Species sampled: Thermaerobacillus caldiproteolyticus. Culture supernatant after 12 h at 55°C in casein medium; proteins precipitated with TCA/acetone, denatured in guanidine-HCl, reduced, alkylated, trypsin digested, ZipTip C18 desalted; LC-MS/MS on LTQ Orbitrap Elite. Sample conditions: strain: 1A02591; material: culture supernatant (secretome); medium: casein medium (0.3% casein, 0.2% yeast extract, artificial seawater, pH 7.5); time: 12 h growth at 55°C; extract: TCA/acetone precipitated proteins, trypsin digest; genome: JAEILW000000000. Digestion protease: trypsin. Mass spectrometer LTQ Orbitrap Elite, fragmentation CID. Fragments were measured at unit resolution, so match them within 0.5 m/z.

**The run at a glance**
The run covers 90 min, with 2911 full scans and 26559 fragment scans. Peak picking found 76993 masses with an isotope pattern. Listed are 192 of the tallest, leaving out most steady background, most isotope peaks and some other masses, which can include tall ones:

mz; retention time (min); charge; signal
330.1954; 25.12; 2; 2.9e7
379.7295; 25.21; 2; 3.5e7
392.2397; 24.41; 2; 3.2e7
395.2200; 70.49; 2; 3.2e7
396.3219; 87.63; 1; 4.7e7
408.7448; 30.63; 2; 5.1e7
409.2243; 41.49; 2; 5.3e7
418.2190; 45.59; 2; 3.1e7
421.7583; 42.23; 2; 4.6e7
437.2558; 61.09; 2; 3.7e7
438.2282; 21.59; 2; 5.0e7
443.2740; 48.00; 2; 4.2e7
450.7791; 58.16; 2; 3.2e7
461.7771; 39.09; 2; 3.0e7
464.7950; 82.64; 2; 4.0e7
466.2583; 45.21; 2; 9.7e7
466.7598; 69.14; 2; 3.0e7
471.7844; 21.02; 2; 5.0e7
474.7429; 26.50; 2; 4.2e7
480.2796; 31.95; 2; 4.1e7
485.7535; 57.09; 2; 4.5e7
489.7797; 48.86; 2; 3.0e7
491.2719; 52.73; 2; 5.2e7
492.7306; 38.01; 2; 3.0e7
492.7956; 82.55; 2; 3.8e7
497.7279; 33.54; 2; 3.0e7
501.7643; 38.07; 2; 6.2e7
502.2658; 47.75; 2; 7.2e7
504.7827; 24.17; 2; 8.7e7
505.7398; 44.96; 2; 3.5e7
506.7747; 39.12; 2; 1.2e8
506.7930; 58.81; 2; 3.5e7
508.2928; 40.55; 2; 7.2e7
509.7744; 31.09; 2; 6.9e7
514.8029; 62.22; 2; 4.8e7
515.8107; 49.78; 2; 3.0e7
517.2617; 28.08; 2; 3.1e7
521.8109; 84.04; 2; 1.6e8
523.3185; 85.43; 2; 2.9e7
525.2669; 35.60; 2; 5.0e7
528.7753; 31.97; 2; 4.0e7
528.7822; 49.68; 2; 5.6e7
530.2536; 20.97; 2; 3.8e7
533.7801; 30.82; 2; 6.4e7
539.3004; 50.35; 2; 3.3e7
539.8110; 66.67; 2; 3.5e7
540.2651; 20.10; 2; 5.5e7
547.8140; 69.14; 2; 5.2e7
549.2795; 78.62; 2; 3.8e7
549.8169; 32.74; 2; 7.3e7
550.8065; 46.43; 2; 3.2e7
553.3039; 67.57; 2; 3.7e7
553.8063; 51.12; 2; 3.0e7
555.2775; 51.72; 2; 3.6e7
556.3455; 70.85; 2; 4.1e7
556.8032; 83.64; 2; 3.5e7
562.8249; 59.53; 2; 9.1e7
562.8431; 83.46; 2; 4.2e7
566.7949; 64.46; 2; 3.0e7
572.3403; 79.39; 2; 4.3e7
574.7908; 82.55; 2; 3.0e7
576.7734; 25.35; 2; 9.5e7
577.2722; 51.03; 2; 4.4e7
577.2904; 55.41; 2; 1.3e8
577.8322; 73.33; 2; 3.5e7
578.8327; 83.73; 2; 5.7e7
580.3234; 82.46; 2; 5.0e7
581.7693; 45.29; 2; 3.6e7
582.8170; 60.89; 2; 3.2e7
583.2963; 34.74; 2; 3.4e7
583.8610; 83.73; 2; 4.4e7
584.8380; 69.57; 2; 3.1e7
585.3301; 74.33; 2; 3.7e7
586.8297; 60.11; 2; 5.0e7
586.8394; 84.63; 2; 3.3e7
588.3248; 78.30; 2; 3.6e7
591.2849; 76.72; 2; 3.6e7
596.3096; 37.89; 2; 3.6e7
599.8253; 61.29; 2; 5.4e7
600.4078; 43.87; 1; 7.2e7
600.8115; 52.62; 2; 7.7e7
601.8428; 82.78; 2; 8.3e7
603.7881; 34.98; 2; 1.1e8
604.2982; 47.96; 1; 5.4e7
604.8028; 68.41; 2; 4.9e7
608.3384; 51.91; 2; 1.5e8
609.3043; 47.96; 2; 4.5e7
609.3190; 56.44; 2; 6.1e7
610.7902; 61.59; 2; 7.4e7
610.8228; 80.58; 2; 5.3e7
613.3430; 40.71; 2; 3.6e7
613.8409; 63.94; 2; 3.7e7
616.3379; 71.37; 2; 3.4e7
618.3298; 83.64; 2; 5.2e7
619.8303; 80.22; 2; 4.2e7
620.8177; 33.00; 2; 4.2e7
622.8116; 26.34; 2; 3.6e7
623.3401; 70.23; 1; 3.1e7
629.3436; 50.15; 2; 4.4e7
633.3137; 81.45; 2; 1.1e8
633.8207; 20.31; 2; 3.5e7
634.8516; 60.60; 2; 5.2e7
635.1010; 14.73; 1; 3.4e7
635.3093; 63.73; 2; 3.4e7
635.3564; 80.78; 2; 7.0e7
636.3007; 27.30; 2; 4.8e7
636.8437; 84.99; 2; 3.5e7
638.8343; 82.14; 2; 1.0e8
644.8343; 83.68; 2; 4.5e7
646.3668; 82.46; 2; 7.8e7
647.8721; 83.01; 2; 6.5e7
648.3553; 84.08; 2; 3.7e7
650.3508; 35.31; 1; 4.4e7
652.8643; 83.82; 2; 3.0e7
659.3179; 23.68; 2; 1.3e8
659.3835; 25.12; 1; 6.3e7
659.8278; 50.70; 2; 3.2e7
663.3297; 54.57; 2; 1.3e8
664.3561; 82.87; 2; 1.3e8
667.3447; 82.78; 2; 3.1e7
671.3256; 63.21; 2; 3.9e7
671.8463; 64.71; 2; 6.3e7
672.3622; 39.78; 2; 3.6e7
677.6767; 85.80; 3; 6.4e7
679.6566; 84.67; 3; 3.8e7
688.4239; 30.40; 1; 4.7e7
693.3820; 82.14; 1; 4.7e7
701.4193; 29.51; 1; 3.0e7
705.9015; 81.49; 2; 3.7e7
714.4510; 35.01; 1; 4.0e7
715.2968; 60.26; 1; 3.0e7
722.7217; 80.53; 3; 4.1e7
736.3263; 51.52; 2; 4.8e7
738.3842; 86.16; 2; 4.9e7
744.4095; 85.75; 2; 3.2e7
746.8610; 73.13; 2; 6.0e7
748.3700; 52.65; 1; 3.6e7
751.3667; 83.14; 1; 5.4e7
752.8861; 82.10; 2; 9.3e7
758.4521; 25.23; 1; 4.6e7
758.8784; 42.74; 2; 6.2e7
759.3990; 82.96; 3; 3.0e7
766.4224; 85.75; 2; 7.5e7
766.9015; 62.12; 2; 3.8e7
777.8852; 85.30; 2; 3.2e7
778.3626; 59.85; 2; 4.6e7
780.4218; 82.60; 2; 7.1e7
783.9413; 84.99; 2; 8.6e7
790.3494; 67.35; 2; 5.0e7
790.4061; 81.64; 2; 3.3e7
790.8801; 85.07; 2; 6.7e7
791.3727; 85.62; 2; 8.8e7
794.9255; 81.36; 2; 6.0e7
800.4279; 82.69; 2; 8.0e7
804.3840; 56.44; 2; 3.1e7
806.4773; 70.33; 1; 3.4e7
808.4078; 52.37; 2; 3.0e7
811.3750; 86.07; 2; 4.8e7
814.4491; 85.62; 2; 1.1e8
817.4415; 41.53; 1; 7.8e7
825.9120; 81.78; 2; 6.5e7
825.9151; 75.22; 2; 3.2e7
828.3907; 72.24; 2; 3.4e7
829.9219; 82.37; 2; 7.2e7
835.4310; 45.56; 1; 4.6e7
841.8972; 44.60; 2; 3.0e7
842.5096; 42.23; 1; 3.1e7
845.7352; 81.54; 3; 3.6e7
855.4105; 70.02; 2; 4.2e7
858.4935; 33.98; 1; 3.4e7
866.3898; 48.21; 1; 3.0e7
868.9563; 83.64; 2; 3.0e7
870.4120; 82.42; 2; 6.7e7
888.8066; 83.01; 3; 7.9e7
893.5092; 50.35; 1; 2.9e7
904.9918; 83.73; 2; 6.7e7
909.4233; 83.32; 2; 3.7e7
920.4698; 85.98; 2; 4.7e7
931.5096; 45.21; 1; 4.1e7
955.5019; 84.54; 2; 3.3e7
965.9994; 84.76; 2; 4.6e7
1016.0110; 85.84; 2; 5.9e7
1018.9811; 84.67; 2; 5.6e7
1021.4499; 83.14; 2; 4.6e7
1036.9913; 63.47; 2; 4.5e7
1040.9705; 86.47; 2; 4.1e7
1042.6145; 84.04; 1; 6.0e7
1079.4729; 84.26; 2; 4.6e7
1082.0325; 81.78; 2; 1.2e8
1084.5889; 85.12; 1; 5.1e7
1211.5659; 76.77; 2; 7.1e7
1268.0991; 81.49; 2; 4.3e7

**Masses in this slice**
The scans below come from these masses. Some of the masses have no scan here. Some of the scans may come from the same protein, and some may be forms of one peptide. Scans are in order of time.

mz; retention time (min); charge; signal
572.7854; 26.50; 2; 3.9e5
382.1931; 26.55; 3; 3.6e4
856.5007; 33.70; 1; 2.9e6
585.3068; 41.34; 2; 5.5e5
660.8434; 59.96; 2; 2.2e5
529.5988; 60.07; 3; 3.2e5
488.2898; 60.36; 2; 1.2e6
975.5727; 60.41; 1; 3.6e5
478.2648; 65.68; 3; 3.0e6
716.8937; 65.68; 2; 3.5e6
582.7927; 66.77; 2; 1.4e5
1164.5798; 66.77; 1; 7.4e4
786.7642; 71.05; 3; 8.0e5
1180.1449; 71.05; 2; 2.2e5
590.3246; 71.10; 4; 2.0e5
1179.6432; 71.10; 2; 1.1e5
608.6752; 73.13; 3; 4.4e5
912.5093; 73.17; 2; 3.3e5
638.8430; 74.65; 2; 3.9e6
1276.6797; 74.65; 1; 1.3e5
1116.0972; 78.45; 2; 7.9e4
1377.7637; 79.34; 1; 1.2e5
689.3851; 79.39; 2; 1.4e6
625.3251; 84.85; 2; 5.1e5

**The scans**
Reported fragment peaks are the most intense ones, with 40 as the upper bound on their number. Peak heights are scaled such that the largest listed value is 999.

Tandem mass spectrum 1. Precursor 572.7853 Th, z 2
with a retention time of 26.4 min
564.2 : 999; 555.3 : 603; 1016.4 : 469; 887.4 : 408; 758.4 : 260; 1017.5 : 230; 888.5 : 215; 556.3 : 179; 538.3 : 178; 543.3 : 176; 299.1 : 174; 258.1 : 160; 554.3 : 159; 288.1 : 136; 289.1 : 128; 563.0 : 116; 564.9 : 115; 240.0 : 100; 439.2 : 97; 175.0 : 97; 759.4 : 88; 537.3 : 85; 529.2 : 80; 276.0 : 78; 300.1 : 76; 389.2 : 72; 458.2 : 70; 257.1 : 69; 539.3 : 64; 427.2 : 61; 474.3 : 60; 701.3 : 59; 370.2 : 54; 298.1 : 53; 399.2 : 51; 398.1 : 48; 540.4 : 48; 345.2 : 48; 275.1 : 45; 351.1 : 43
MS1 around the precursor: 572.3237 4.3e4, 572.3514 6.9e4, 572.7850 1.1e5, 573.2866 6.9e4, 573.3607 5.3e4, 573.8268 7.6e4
Top candidate: KEEGYVYTR
Probability correct: 99%
Alternatives: -
What each peak is:
* 564.2 = parent-H2O++
* 1016.4 = y8
* 887.4 = y7
* 758.4 = y6
* 1017.5 = y8 13C
* 888.5 = y7 13C
* 538.3 = y4
* 258.1 = b2
* 240.0 = b2-H2O
* 439.2 = y3
* 175.0 = y1
* 759.4 = y6 13C
* 276.0 = y2
* 539.3 = y4 13C
* 427.2 = b4-NH3
* 701.3 = y5
* 370.2 = b3-NH3
* 351.1 = y5++

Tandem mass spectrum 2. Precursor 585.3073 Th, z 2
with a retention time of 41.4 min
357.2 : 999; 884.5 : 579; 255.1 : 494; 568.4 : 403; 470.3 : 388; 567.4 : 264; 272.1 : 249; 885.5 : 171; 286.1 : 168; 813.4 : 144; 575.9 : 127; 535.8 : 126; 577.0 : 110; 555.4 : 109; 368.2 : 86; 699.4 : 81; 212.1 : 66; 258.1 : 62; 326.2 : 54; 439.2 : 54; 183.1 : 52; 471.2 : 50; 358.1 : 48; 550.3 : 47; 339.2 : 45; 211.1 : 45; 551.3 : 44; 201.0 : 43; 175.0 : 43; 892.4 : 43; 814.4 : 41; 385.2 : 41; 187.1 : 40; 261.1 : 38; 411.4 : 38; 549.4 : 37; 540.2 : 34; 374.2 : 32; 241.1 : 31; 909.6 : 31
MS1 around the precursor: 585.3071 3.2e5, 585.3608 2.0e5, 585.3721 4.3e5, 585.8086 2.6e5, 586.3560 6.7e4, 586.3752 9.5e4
Top candidate: VWANNPNLNK
Probability correct: 99%
Alternatives: -
What each peak is:
* 357.2 = b3
* 884.5 = y8
* 568.4 = y5-NH3
* 470.3 = y4-H2O
* 567.4 = b5-H2O or y5-H2O
* 885.5 = y8 13C
* 286.1 = b2
* 813.4 = y7
* 535.8 = y9++
* 699.4 = y6
* 258.1 = a2
* 358.1 = b3 13C
* 339.2 = b3-H2O
* 892.4 = b8-NH3
* 814.4 = y7 13C
* 261.1 = y2
* 374.2 = y3
* 909.6 = b8

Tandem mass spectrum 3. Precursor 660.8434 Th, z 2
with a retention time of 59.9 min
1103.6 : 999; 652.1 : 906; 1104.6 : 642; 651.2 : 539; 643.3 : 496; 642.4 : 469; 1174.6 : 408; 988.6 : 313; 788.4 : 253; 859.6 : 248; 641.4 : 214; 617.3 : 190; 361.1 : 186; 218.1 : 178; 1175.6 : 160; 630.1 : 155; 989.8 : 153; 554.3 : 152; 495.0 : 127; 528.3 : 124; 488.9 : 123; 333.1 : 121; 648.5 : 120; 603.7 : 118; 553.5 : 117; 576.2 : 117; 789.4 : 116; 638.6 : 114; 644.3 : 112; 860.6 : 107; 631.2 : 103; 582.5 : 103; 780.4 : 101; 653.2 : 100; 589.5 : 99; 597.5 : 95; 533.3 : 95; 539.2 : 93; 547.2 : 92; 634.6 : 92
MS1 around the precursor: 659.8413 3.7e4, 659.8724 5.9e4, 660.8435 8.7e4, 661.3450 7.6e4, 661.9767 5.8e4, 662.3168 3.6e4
Top candidate: RIEELFAEDAK
Probability correct: 99%
Alternatives: -
What each peak is:
* 1103.6 = b9
* 652.1 = parent-H2O++
* 1104.6 = b9 13C
* 1174.6 = b10
* 988.6 = b8
* 788.4 = b6
* 859.6 = b7
* 641.4 = b5
* 218.1 = y2
* 1175.6 = b10 13C
* 989.8 = b8 13C
* 495.0 = b8++
* 528.3 = b4
* 333.1 = y3
* 789.4 = b6 13C
* 860.6 = b7 13C
* 533.3 = y5

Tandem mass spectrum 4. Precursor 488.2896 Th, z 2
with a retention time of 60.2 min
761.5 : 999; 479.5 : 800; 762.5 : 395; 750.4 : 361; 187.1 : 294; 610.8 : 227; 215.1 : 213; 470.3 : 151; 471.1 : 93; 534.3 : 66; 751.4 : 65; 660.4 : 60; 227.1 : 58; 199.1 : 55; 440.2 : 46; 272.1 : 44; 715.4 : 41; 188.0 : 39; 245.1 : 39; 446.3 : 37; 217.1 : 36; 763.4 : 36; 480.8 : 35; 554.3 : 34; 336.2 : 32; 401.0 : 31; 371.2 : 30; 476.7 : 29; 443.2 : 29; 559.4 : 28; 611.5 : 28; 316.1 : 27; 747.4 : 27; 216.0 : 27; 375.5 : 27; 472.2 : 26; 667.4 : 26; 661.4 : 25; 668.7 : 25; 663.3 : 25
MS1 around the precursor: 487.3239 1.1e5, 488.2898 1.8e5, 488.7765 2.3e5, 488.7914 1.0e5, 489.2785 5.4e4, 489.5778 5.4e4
Top candidate: TITTIEGLK
Probability correct: 90%
Alternatives: -
What each peak is:
* 761.5 = y7
* 479.5 = parent-H2O++
* 762.5 = y7 13C
* 187.1 = a2
* 215.1 = b2
* 660.4 = y6
* 446.3 = y4
* 559.4 = y5
* 316.1 = b3
* 661.4 = y6 13C

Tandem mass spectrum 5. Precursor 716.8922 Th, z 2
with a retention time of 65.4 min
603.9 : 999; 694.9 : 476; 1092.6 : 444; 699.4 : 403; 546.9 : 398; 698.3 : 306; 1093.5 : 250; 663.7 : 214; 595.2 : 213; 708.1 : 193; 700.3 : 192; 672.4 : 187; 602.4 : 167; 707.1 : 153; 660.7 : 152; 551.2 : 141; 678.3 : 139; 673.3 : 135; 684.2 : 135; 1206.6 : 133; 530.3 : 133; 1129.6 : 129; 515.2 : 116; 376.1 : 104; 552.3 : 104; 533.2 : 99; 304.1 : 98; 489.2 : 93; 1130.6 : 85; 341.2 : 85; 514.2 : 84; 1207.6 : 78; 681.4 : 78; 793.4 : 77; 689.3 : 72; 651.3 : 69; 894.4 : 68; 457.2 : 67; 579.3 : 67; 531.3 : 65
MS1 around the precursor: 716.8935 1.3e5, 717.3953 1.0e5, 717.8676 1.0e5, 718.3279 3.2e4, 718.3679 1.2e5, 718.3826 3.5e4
Top candidate: IINPTTDVFEKR
Probability correct: 99%
Alternatives: -
What each peak is:
* 603.9 = y10++
* 1092.6 = y9
* 546.9 = y9++
* 1093.5 = y9 13C
* 708.1 = parent-H2O++
* 678.3 = y5
* 1206.6 = y10
* 341.2 = b3
* 1207.6 = y10 13C
* 793.4 = y6
* 651.3 = y11-H2O++
* 894.4 = y7
* 579.3 = y4

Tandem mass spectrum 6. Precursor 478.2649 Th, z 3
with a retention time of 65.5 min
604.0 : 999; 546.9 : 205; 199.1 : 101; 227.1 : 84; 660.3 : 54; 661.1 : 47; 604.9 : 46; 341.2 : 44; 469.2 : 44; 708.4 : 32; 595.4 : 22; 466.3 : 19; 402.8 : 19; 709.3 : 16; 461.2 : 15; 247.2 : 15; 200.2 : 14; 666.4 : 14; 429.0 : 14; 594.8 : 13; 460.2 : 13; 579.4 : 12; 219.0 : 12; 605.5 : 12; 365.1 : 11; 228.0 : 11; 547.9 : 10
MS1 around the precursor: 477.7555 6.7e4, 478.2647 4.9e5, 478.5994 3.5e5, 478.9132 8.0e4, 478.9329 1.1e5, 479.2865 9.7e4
Same neutral mass as scan 5, in a different charge state and at about the same time. The peaks in common include scan 5's b3, y9++ and y10++.
Top candidate: IINPTTDVFEKR
Probability correct: 90%
Alternatives: -
What each peak is:
* 604.0 = y10++
* 546.9 = y9++
* 199.1 = a2
* 227.1 = b2
* 341.2 = b3

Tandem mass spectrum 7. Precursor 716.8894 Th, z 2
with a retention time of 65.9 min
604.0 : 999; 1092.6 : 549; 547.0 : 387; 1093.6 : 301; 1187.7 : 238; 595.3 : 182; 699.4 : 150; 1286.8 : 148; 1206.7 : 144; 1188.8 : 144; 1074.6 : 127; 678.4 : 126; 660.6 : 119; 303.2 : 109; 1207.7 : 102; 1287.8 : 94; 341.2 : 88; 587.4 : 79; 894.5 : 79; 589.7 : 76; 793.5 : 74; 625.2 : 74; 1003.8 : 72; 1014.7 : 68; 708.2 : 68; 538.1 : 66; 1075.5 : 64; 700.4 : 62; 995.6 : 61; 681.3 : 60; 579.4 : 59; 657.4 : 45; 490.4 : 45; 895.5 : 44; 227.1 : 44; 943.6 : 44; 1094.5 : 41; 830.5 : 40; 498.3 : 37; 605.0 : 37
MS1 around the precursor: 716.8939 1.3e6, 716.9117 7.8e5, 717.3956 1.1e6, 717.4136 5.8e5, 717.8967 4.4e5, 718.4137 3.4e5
The same precursor as scan 5. Recurring here: scan 5's y4, y5, y6, y7, y9, y9++, y10 and y10++.
Top candidate: IINPTTDVFEKR
Probability correct: 90%
Alternatives: -
What each peak is:
* 604.0 = y10++
* 1092.6 = y9
* 547.0 = y9++
* 1093.6 = y9 13C
* 1206.7 = y10
* 1074.6 = y9-H2O
* 678.4 = y5
* 660.6 = y11++
* 303.2 = y2
* 1207.7 = y10 13C
* 341.2 = b3
* 894.5 = y7
* 793.5 = y6
* 995.6 = y8
* 579.4 = y4
* 895.5 = y7 13C
* 227.1 = b2
* 498.3 = y8++

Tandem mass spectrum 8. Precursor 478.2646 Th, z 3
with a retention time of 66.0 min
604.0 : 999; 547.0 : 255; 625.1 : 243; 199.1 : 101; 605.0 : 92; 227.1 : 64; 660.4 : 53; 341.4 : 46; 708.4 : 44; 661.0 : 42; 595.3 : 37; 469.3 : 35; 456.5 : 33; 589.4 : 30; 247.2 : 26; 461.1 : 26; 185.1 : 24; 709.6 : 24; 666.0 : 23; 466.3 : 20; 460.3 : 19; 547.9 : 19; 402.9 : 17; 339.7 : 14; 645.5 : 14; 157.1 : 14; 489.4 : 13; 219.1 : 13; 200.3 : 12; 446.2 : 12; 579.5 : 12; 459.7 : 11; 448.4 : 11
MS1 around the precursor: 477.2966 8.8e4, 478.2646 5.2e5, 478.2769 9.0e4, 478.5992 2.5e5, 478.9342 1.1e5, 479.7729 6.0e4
The same precursor as scan 6. Recurring here: scan 6's b2, b3, y9++ and y10++.
Top candidate: IINPTTDVFEKR
Probability correct: 90%
Alternatives: -
What each peak is:
* 604.0 = y10++
* 547.0 = y9++
* 199.1 = a2
* 227.1 = b2
* 341.4 = b3

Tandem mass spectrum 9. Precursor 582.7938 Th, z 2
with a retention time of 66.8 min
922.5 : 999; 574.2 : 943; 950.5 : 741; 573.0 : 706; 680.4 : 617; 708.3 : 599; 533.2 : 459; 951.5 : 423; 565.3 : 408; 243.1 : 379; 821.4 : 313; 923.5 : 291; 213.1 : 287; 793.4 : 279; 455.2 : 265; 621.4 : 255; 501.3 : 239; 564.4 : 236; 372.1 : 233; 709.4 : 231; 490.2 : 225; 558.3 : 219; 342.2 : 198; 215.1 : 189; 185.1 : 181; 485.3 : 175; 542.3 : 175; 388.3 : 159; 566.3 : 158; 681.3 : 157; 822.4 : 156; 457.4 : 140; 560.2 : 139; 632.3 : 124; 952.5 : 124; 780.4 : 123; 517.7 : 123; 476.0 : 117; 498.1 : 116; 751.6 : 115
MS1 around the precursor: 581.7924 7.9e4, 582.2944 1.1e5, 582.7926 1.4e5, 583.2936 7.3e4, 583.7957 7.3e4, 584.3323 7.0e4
Relative to scan 3, the neutral mass is about 156.10 Da lighter. Recurring here: that scan's y5. Moved by the same mass: that scan's b4 to 372.1 (b3 here), b5 to 485.3 (b4 here), b6 to 632.3 (b5 here).
Top candidate: IEELFAEDAK
Probability correct: 90%
Alternatives: -
What each peak is:
* 922.5 = y8
* 574.2 = parent-H2O++
* 680.4 = y6
* 533.2 = y5
* 243.1 = b2
* 923.5 = y8 13C
* 793.4 = y7
* 372.1 = b3
* 215.1 = a2
* 485.3 = b4
* 681.3 = y6 13C
* 632.3 = b5

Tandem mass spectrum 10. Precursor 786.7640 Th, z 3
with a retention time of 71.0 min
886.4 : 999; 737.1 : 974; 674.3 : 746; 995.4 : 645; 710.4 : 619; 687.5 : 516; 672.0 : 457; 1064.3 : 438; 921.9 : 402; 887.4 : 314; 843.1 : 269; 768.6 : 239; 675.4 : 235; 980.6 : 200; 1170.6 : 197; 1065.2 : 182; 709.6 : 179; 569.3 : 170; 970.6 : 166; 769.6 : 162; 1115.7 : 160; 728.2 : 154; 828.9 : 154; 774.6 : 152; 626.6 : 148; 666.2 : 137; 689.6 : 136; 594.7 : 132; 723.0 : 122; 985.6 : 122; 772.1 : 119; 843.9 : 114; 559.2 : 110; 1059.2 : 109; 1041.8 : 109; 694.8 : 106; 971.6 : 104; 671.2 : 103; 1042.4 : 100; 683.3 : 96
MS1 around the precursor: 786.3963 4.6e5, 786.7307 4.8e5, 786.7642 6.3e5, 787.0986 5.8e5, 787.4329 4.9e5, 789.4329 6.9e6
Top candidate: KLQPETLAVHAGQVPDPTTLSR
Probability correct: 90%
Alternatives: -
What each peak is:
* 886.4 = y8
* 737.1 = b14++
* 674.3 = y6
* 995.4 = y19++
* 687.5 = b13++
* 887.4 = y8 13C
* 843.1 = b16++
* 675.4 = y6 13C
* 980.6 = b9
* 1170.6 = y11
* 1115.7 = y21++
* 594.7 = b11++ or b17+++
* 985.6 = y9
* 559.2 = y5-H2O or b10++
* 1059.2 = y20++

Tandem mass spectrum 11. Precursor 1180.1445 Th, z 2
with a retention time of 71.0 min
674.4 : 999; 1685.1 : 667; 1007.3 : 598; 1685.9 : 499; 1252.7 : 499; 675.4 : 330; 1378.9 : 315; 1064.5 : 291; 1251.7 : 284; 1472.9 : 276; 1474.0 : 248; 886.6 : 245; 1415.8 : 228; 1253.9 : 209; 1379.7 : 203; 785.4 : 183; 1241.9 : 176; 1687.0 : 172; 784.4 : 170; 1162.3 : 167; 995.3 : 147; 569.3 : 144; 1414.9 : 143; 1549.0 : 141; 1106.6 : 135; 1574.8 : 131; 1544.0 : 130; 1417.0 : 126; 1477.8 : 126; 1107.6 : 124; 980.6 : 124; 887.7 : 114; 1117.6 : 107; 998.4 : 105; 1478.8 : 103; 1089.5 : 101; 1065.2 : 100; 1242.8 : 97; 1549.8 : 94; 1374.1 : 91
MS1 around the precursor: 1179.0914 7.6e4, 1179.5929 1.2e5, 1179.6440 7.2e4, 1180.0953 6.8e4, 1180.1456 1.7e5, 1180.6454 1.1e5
Top candidate: KLQPETLAVHAGQVPDPTTLSR as its M+1 isotope
Probability correct: 90%
Alternatives: -
What each peak is:
* 674.4 = y6
* 1685.1 = b16
* 1685.9 = b16 13C
* 675.4 = y6 13C
* 1378.9 = y13
* 1472.9 = b14
* 1474.0 = b14 13C
* 886.6 = y8
* 1379.7 = y13 13C
* 1241.9 = y12
* 995.3 = y19++
* 1549.0 = y15
* 1477.8 = y14
* 980.6 = b9
* 887.7 = y8 13C
* 1117.6 = b10
* 1478.8 = y14 13C
* 1242.8 = y12 13C
* 1549.8 = y15 13C
* 1374.1 = b13

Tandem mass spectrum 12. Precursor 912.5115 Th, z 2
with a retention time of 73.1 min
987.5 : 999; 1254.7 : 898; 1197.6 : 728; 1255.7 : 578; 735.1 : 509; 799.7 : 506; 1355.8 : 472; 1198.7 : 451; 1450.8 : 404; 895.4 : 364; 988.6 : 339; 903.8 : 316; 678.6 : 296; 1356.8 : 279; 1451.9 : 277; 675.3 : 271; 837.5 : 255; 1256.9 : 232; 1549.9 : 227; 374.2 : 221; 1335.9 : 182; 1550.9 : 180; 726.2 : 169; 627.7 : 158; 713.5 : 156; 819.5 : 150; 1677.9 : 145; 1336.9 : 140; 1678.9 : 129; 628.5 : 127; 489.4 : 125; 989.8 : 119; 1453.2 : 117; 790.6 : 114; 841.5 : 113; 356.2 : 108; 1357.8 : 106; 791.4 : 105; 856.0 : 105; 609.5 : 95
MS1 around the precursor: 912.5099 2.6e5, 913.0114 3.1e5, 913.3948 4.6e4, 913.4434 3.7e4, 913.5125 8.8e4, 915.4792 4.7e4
Top candidate: LLELTGPLPSKGEDVQK
Probability correct: 99%
Alternatives: -
What each peak is:
* 987.5 = y9
* 1254.7 = y12
* 1197.6 = y11
* 1255.7 = y12 13C
* 735.1 = y14++
* 799.7 = y15++
* 1355.8 = y13
* 1198.7 = y11 13C
* 1450.8 = b14
* 988.6 = y9 13C
* 903.8 = parent-H2O++
* 678.6 = y13++
* 1356.8 = y13 13C
* 1451.9 = b14 13C
* 675.3 = y6
* 837.5 = b8
* 1549.9 = b15
* 374.2 = y3
* 1335.9 = b13
* 1550.9 = b15 13C
* 726.2 = y14-H2O++ or b14++
* 819.5 = b8-H2O
* 1677.9 = b16
* 1336.9 = b13 13C
* 1678.9 = b16 13C
* 489.4 = y4
* 790.6 = y15-H2O++
* 356.2 = b3
* 856.0 = y16++
* 609.5 = b6-H2O

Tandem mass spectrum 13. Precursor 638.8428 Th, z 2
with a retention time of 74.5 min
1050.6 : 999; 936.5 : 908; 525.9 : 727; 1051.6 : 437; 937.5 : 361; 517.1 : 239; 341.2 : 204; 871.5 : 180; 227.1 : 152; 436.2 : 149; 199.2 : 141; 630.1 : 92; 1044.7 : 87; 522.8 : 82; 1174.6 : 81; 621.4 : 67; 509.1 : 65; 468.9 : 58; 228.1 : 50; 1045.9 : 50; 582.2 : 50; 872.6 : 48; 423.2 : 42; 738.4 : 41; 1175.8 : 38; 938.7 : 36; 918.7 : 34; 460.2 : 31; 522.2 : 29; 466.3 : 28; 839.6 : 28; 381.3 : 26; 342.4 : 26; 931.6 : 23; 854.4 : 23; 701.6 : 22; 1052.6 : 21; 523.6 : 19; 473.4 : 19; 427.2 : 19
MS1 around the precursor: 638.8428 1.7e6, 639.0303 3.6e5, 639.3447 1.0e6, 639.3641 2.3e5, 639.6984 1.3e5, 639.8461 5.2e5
Against scan 7, this peptide measures about 156.09 Da lighter. Recurring here: that scan's b2 and b3. Shifted by that mass, divided by the ion's charge: scan 7's y4 to 423.2 (y3 here), y9 to 936.5 (y8 here), y9++ to 468.9 (y8++ here), y10 to 1050.6 (y9 here), y10++ to 525.9 (y9++ here).
Top candidate: IINPTTDVFEK
Probability correct: 99%
Alternatives: -
What each peak is:
* 1050.6 = y9
* 936.5 = y8
* 525.9 = y9++
* 1051.6 = y9 13C
* 937.5 = y8 13C
* 517.1 = y9-H2O++
* 341.2 = b3
* 227.1 = b2
* 199.2 = a2
* 630.1 = parent-H2O++
* 468.9 = y8++
* 582.2 = y10++
* 423.2 = y3
* 854.4 = b8

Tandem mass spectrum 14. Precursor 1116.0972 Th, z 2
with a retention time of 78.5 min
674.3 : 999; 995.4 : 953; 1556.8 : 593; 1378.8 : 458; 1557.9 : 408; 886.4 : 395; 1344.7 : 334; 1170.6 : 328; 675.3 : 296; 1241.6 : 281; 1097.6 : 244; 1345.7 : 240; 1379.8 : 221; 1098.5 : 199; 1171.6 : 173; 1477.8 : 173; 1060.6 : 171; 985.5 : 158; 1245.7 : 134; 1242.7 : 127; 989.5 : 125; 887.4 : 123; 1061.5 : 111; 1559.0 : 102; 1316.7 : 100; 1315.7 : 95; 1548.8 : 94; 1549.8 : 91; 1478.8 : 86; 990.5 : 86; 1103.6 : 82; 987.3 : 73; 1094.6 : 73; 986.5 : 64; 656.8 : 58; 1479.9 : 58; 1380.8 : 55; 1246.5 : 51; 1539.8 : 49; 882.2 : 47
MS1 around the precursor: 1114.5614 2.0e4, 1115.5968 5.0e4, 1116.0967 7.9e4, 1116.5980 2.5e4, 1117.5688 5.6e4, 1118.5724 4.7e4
Top candidate: LQPETLAVHAGQVPDPTTLSR as its M+1 isotope
Probability correct: 99%
Alternatives: -
What each peak is:
* 674.3 = y6
* 995.4 = y19++
* 1556.8 = b15
* 1378.8 = y13
* 1557.9 = b15 13C
* 886.4 = y8
* 1344.7 = b13
* 1170.6 = y11
* 675.3 = y6 13C
* 1241.6 = y12
* 1345.7 = b13 13C
* 1379.8 = y13 13C
* 1171.6 = y11 13C
* 1477.8 = y14
* 1060.6 = b10
* 985.5 = y9
* 1245.7 = b12
* 1242.7 = y12 13C
* 989.5 = b9
* 887.4 = y8 13C
* 1061.5 = b10 13C
* 1316.7 = a13
* 1548.8 = y15
* 1549.8 = y15 13C
* 1478.8 = y14 13C
* 990.5 = b9 13C
* 986.5 = y9 13C
* 1246.5 = b12 13C
* 1539.8 = b15-NH3
* 882.2 = y17++

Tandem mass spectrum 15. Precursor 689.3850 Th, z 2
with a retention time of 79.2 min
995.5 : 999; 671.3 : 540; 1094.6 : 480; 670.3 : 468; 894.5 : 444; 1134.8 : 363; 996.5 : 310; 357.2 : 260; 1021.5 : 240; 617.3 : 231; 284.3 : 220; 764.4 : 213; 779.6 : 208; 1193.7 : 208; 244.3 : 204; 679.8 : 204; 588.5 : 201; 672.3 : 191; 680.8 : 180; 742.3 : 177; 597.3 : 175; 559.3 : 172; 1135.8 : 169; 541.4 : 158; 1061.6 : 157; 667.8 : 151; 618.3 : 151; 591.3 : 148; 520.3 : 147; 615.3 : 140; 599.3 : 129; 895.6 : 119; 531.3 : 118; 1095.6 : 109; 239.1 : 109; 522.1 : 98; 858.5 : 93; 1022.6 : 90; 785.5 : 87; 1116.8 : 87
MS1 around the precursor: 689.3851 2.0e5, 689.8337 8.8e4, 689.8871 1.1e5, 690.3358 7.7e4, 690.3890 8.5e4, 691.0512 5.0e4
Top candidate: IAVVTDSTAYLPK
Probability correct: 99%
Alternatives: -
What each peak is:
* 995.5 = y9
* 1094.6 = y10
* 894.5 = y8
* 1134.8 = b11
* 996.5 = y9 13C
* 357.2 = y3
* 1021.5 = b10
* 284.3 = b3
* 779.6 = y7
* 1193.7 = y11
* 244.3 = y2
* 588.5 = y11-H2O++
* 597.3 = y11++
* 1135.8 = b11 13C
* 591.3 = y5
* 520.3 = y4
* 599.3 = b6
* 895.6 = y8 13C
* 1095.6 = y10 13C
* 858.5 = b9
* 1022.6 = b10 13C

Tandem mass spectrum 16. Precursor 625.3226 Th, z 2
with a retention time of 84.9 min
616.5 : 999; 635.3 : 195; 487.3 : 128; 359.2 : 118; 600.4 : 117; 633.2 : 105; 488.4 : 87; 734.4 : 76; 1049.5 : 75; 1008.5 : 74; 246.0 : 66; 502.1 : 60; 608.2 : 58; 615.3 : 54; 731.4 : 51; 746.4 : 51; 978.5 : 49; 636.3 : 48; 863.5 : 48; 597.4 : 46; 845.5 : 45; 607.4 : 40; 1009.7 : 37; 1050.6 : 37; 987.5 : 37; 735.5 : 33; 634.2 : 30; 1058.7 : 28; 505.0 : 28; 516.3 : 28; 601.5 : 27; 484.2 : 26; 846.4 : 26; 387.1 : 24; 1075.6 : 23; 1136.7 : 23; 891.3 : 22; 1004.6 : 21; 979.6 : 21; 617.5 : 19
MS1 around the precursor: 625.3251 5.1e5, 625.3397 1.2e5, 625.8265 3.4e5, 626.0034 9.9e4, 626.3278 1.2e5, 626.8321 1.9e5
Top candidate: LSADEVFEIAR
Probability correct: 99%
Alternatives: -
What each peak is:
* 616.5 = parent-H2O++
* 635.3 = y5
* 359.2 = y3 or a4
* 1049.5 = y9
* 246.0 = y2
* 615.3 = b6
* 978.5 = y8
* 636.3 = y5 13C
* 863.5 = y7
* 597.4 = b6-H2O
* 845.5 = y7-H2O
* 1050.6 = y9 13C
* 987.5 = b9-NH3
* 516.3 = b5
* 387.1 = b4
* 1075.6 = b10
* 891.3 = b8
* 1004.6 = b9
* 979.6 = y8 13C

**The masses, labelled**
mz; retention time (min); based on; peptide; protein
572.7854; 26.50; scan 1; KEEGYVYTR; O-succinylhomoserine sulfhydrylase (A0A7V9Z6W7)
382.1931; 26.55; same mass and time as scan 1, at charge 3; KEEGYVYTR; O-succinylhomoserine sulfhydrylase (A0A7V9Z6W7)
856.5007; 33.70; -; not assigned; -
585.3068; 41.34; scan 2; VWANNPNLNK; Ferredoxin-nitrite reductase (A0A7V9Z9K0)
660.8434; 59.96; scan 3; RIEELFAEDAK; DegV family protein with EDD domain (A0A7V9Z5U9)
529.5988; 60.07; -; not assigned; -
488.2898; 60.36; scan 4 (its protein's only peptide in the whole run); TITTIEGLK; Carbon-monoxide dehydrogenase small subunit (A0A7V9Z9Q3) (rests on one peptide)
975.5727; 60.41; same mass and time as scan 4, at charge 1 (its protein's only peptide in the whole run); TITTIEGLK; Carbon-monoxide dehydrogenase small subunit (A0A7V9Z9Q3) (rests on one peptide)
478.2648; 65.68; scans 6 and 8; IINPTTDVFEKR; O-succinylhomoserine sulfhydrylase (A0A7V9Z6W7)
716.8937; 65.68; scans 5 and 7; IINPTTDVFEKR; O-succinylhomoserine sulfhydrylase (A0A7V9Z6W7)
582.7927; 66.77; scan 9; IEELFAEDAK; DegV family protein with EDD domain (A0A7V9Z5U9)
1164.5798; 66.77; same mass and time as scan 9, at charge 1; IEELFAEDAK; DegV family protein with EDD domain (A0A7V9Z5U9)
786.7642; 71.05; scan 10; KLQPETLAVHAGQVPDPTTLSR; O-succinylhomoserine sulfhydrylase (A0A7V9Z6W7)
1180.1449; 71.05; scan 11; KLQPETLAVHAGQVPDPTTLSR as its M+1 isotope; O-succinylhomoserine sulfhydrylase (A0A7V9Z6W7)
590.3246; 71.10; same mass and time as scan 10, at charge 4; KLQPETLAVHAGQVPDPTTLSR; O-succinylhomoserine sulfhydrylase (A0A7V9Z6W7)
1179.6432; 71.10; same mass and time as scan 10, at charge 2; KLQPETLAVHAGQVPDPTTLSR; O-succinylhomoserine sulfhydrylase (A0A7V9Z6W7)
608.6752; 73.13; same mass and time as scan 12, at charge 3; LLELTGPLPSKGEDVQK; Ferredoxin-nitrite reductase (A0A7V9Z9K0)
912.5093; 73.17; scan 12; LLELTGPLPSKGEDVQK; Ferredoxin-nitrite reductase (A0A7V9Z9K0)
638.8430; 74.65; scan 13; IINPTTDVFEK; O-succinylhomoserine sulfhydrylase (A0A7V9Z6W7)
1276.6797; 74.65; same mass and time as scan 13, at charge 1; IINPTTDVFEK; O-succinylhomoserine sulfhydrylase (A0A7V9Z6W7)
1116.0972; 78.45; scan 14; LQPETLAVHAGQVPDPTTLSR as its M+1 isotope; O-succinylhomoserine sulfhydrylase (A0A7V9Z6W7)
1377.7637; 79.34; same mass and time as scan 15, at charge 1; IAVVTDSTAYLPK; DegV family protein with EDD domain (A0A7V9Z5U9)
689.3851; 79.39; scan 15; IAVVTDSTAYLPK; DegV family protein with EDD domain (A0A7V9Z5U9)
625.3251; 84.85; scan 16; LSADEVFEIAR; Ferredoxin-nitrite reductase (A0A7V9Z9K0)

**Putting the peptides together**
- Scans 1, 5, 6, 7, 8, 10, 11, 13 and 14: 5 peptides of O-succinylhomoserine sulfhydrylase (HNR31_001906, A0A7V9Z6W7, Thermaerobacillus caldiproteolyticus). These scans cover residues 6-27 and 52-72 of its 436 residues.
- Scans 2, 12 and 16: 3 peptides of Ferredoxin-nitrite reductase (HNR31_003283, A0A7V9Z9K0, Thermaerobacillus caldiproteolyticus). These scans cover residues 6-15, 285-301 and 331-341 of its 541 residues.
- Scans 3, 9 and 15: 3 peptides of DegV family protein with EDD domain (HNR31_001382, A0A7V9Z5U9, Thermaerobacillus caldiproteolyticus). These scans cover residues 4-16 and 212-222 of its 281 residues.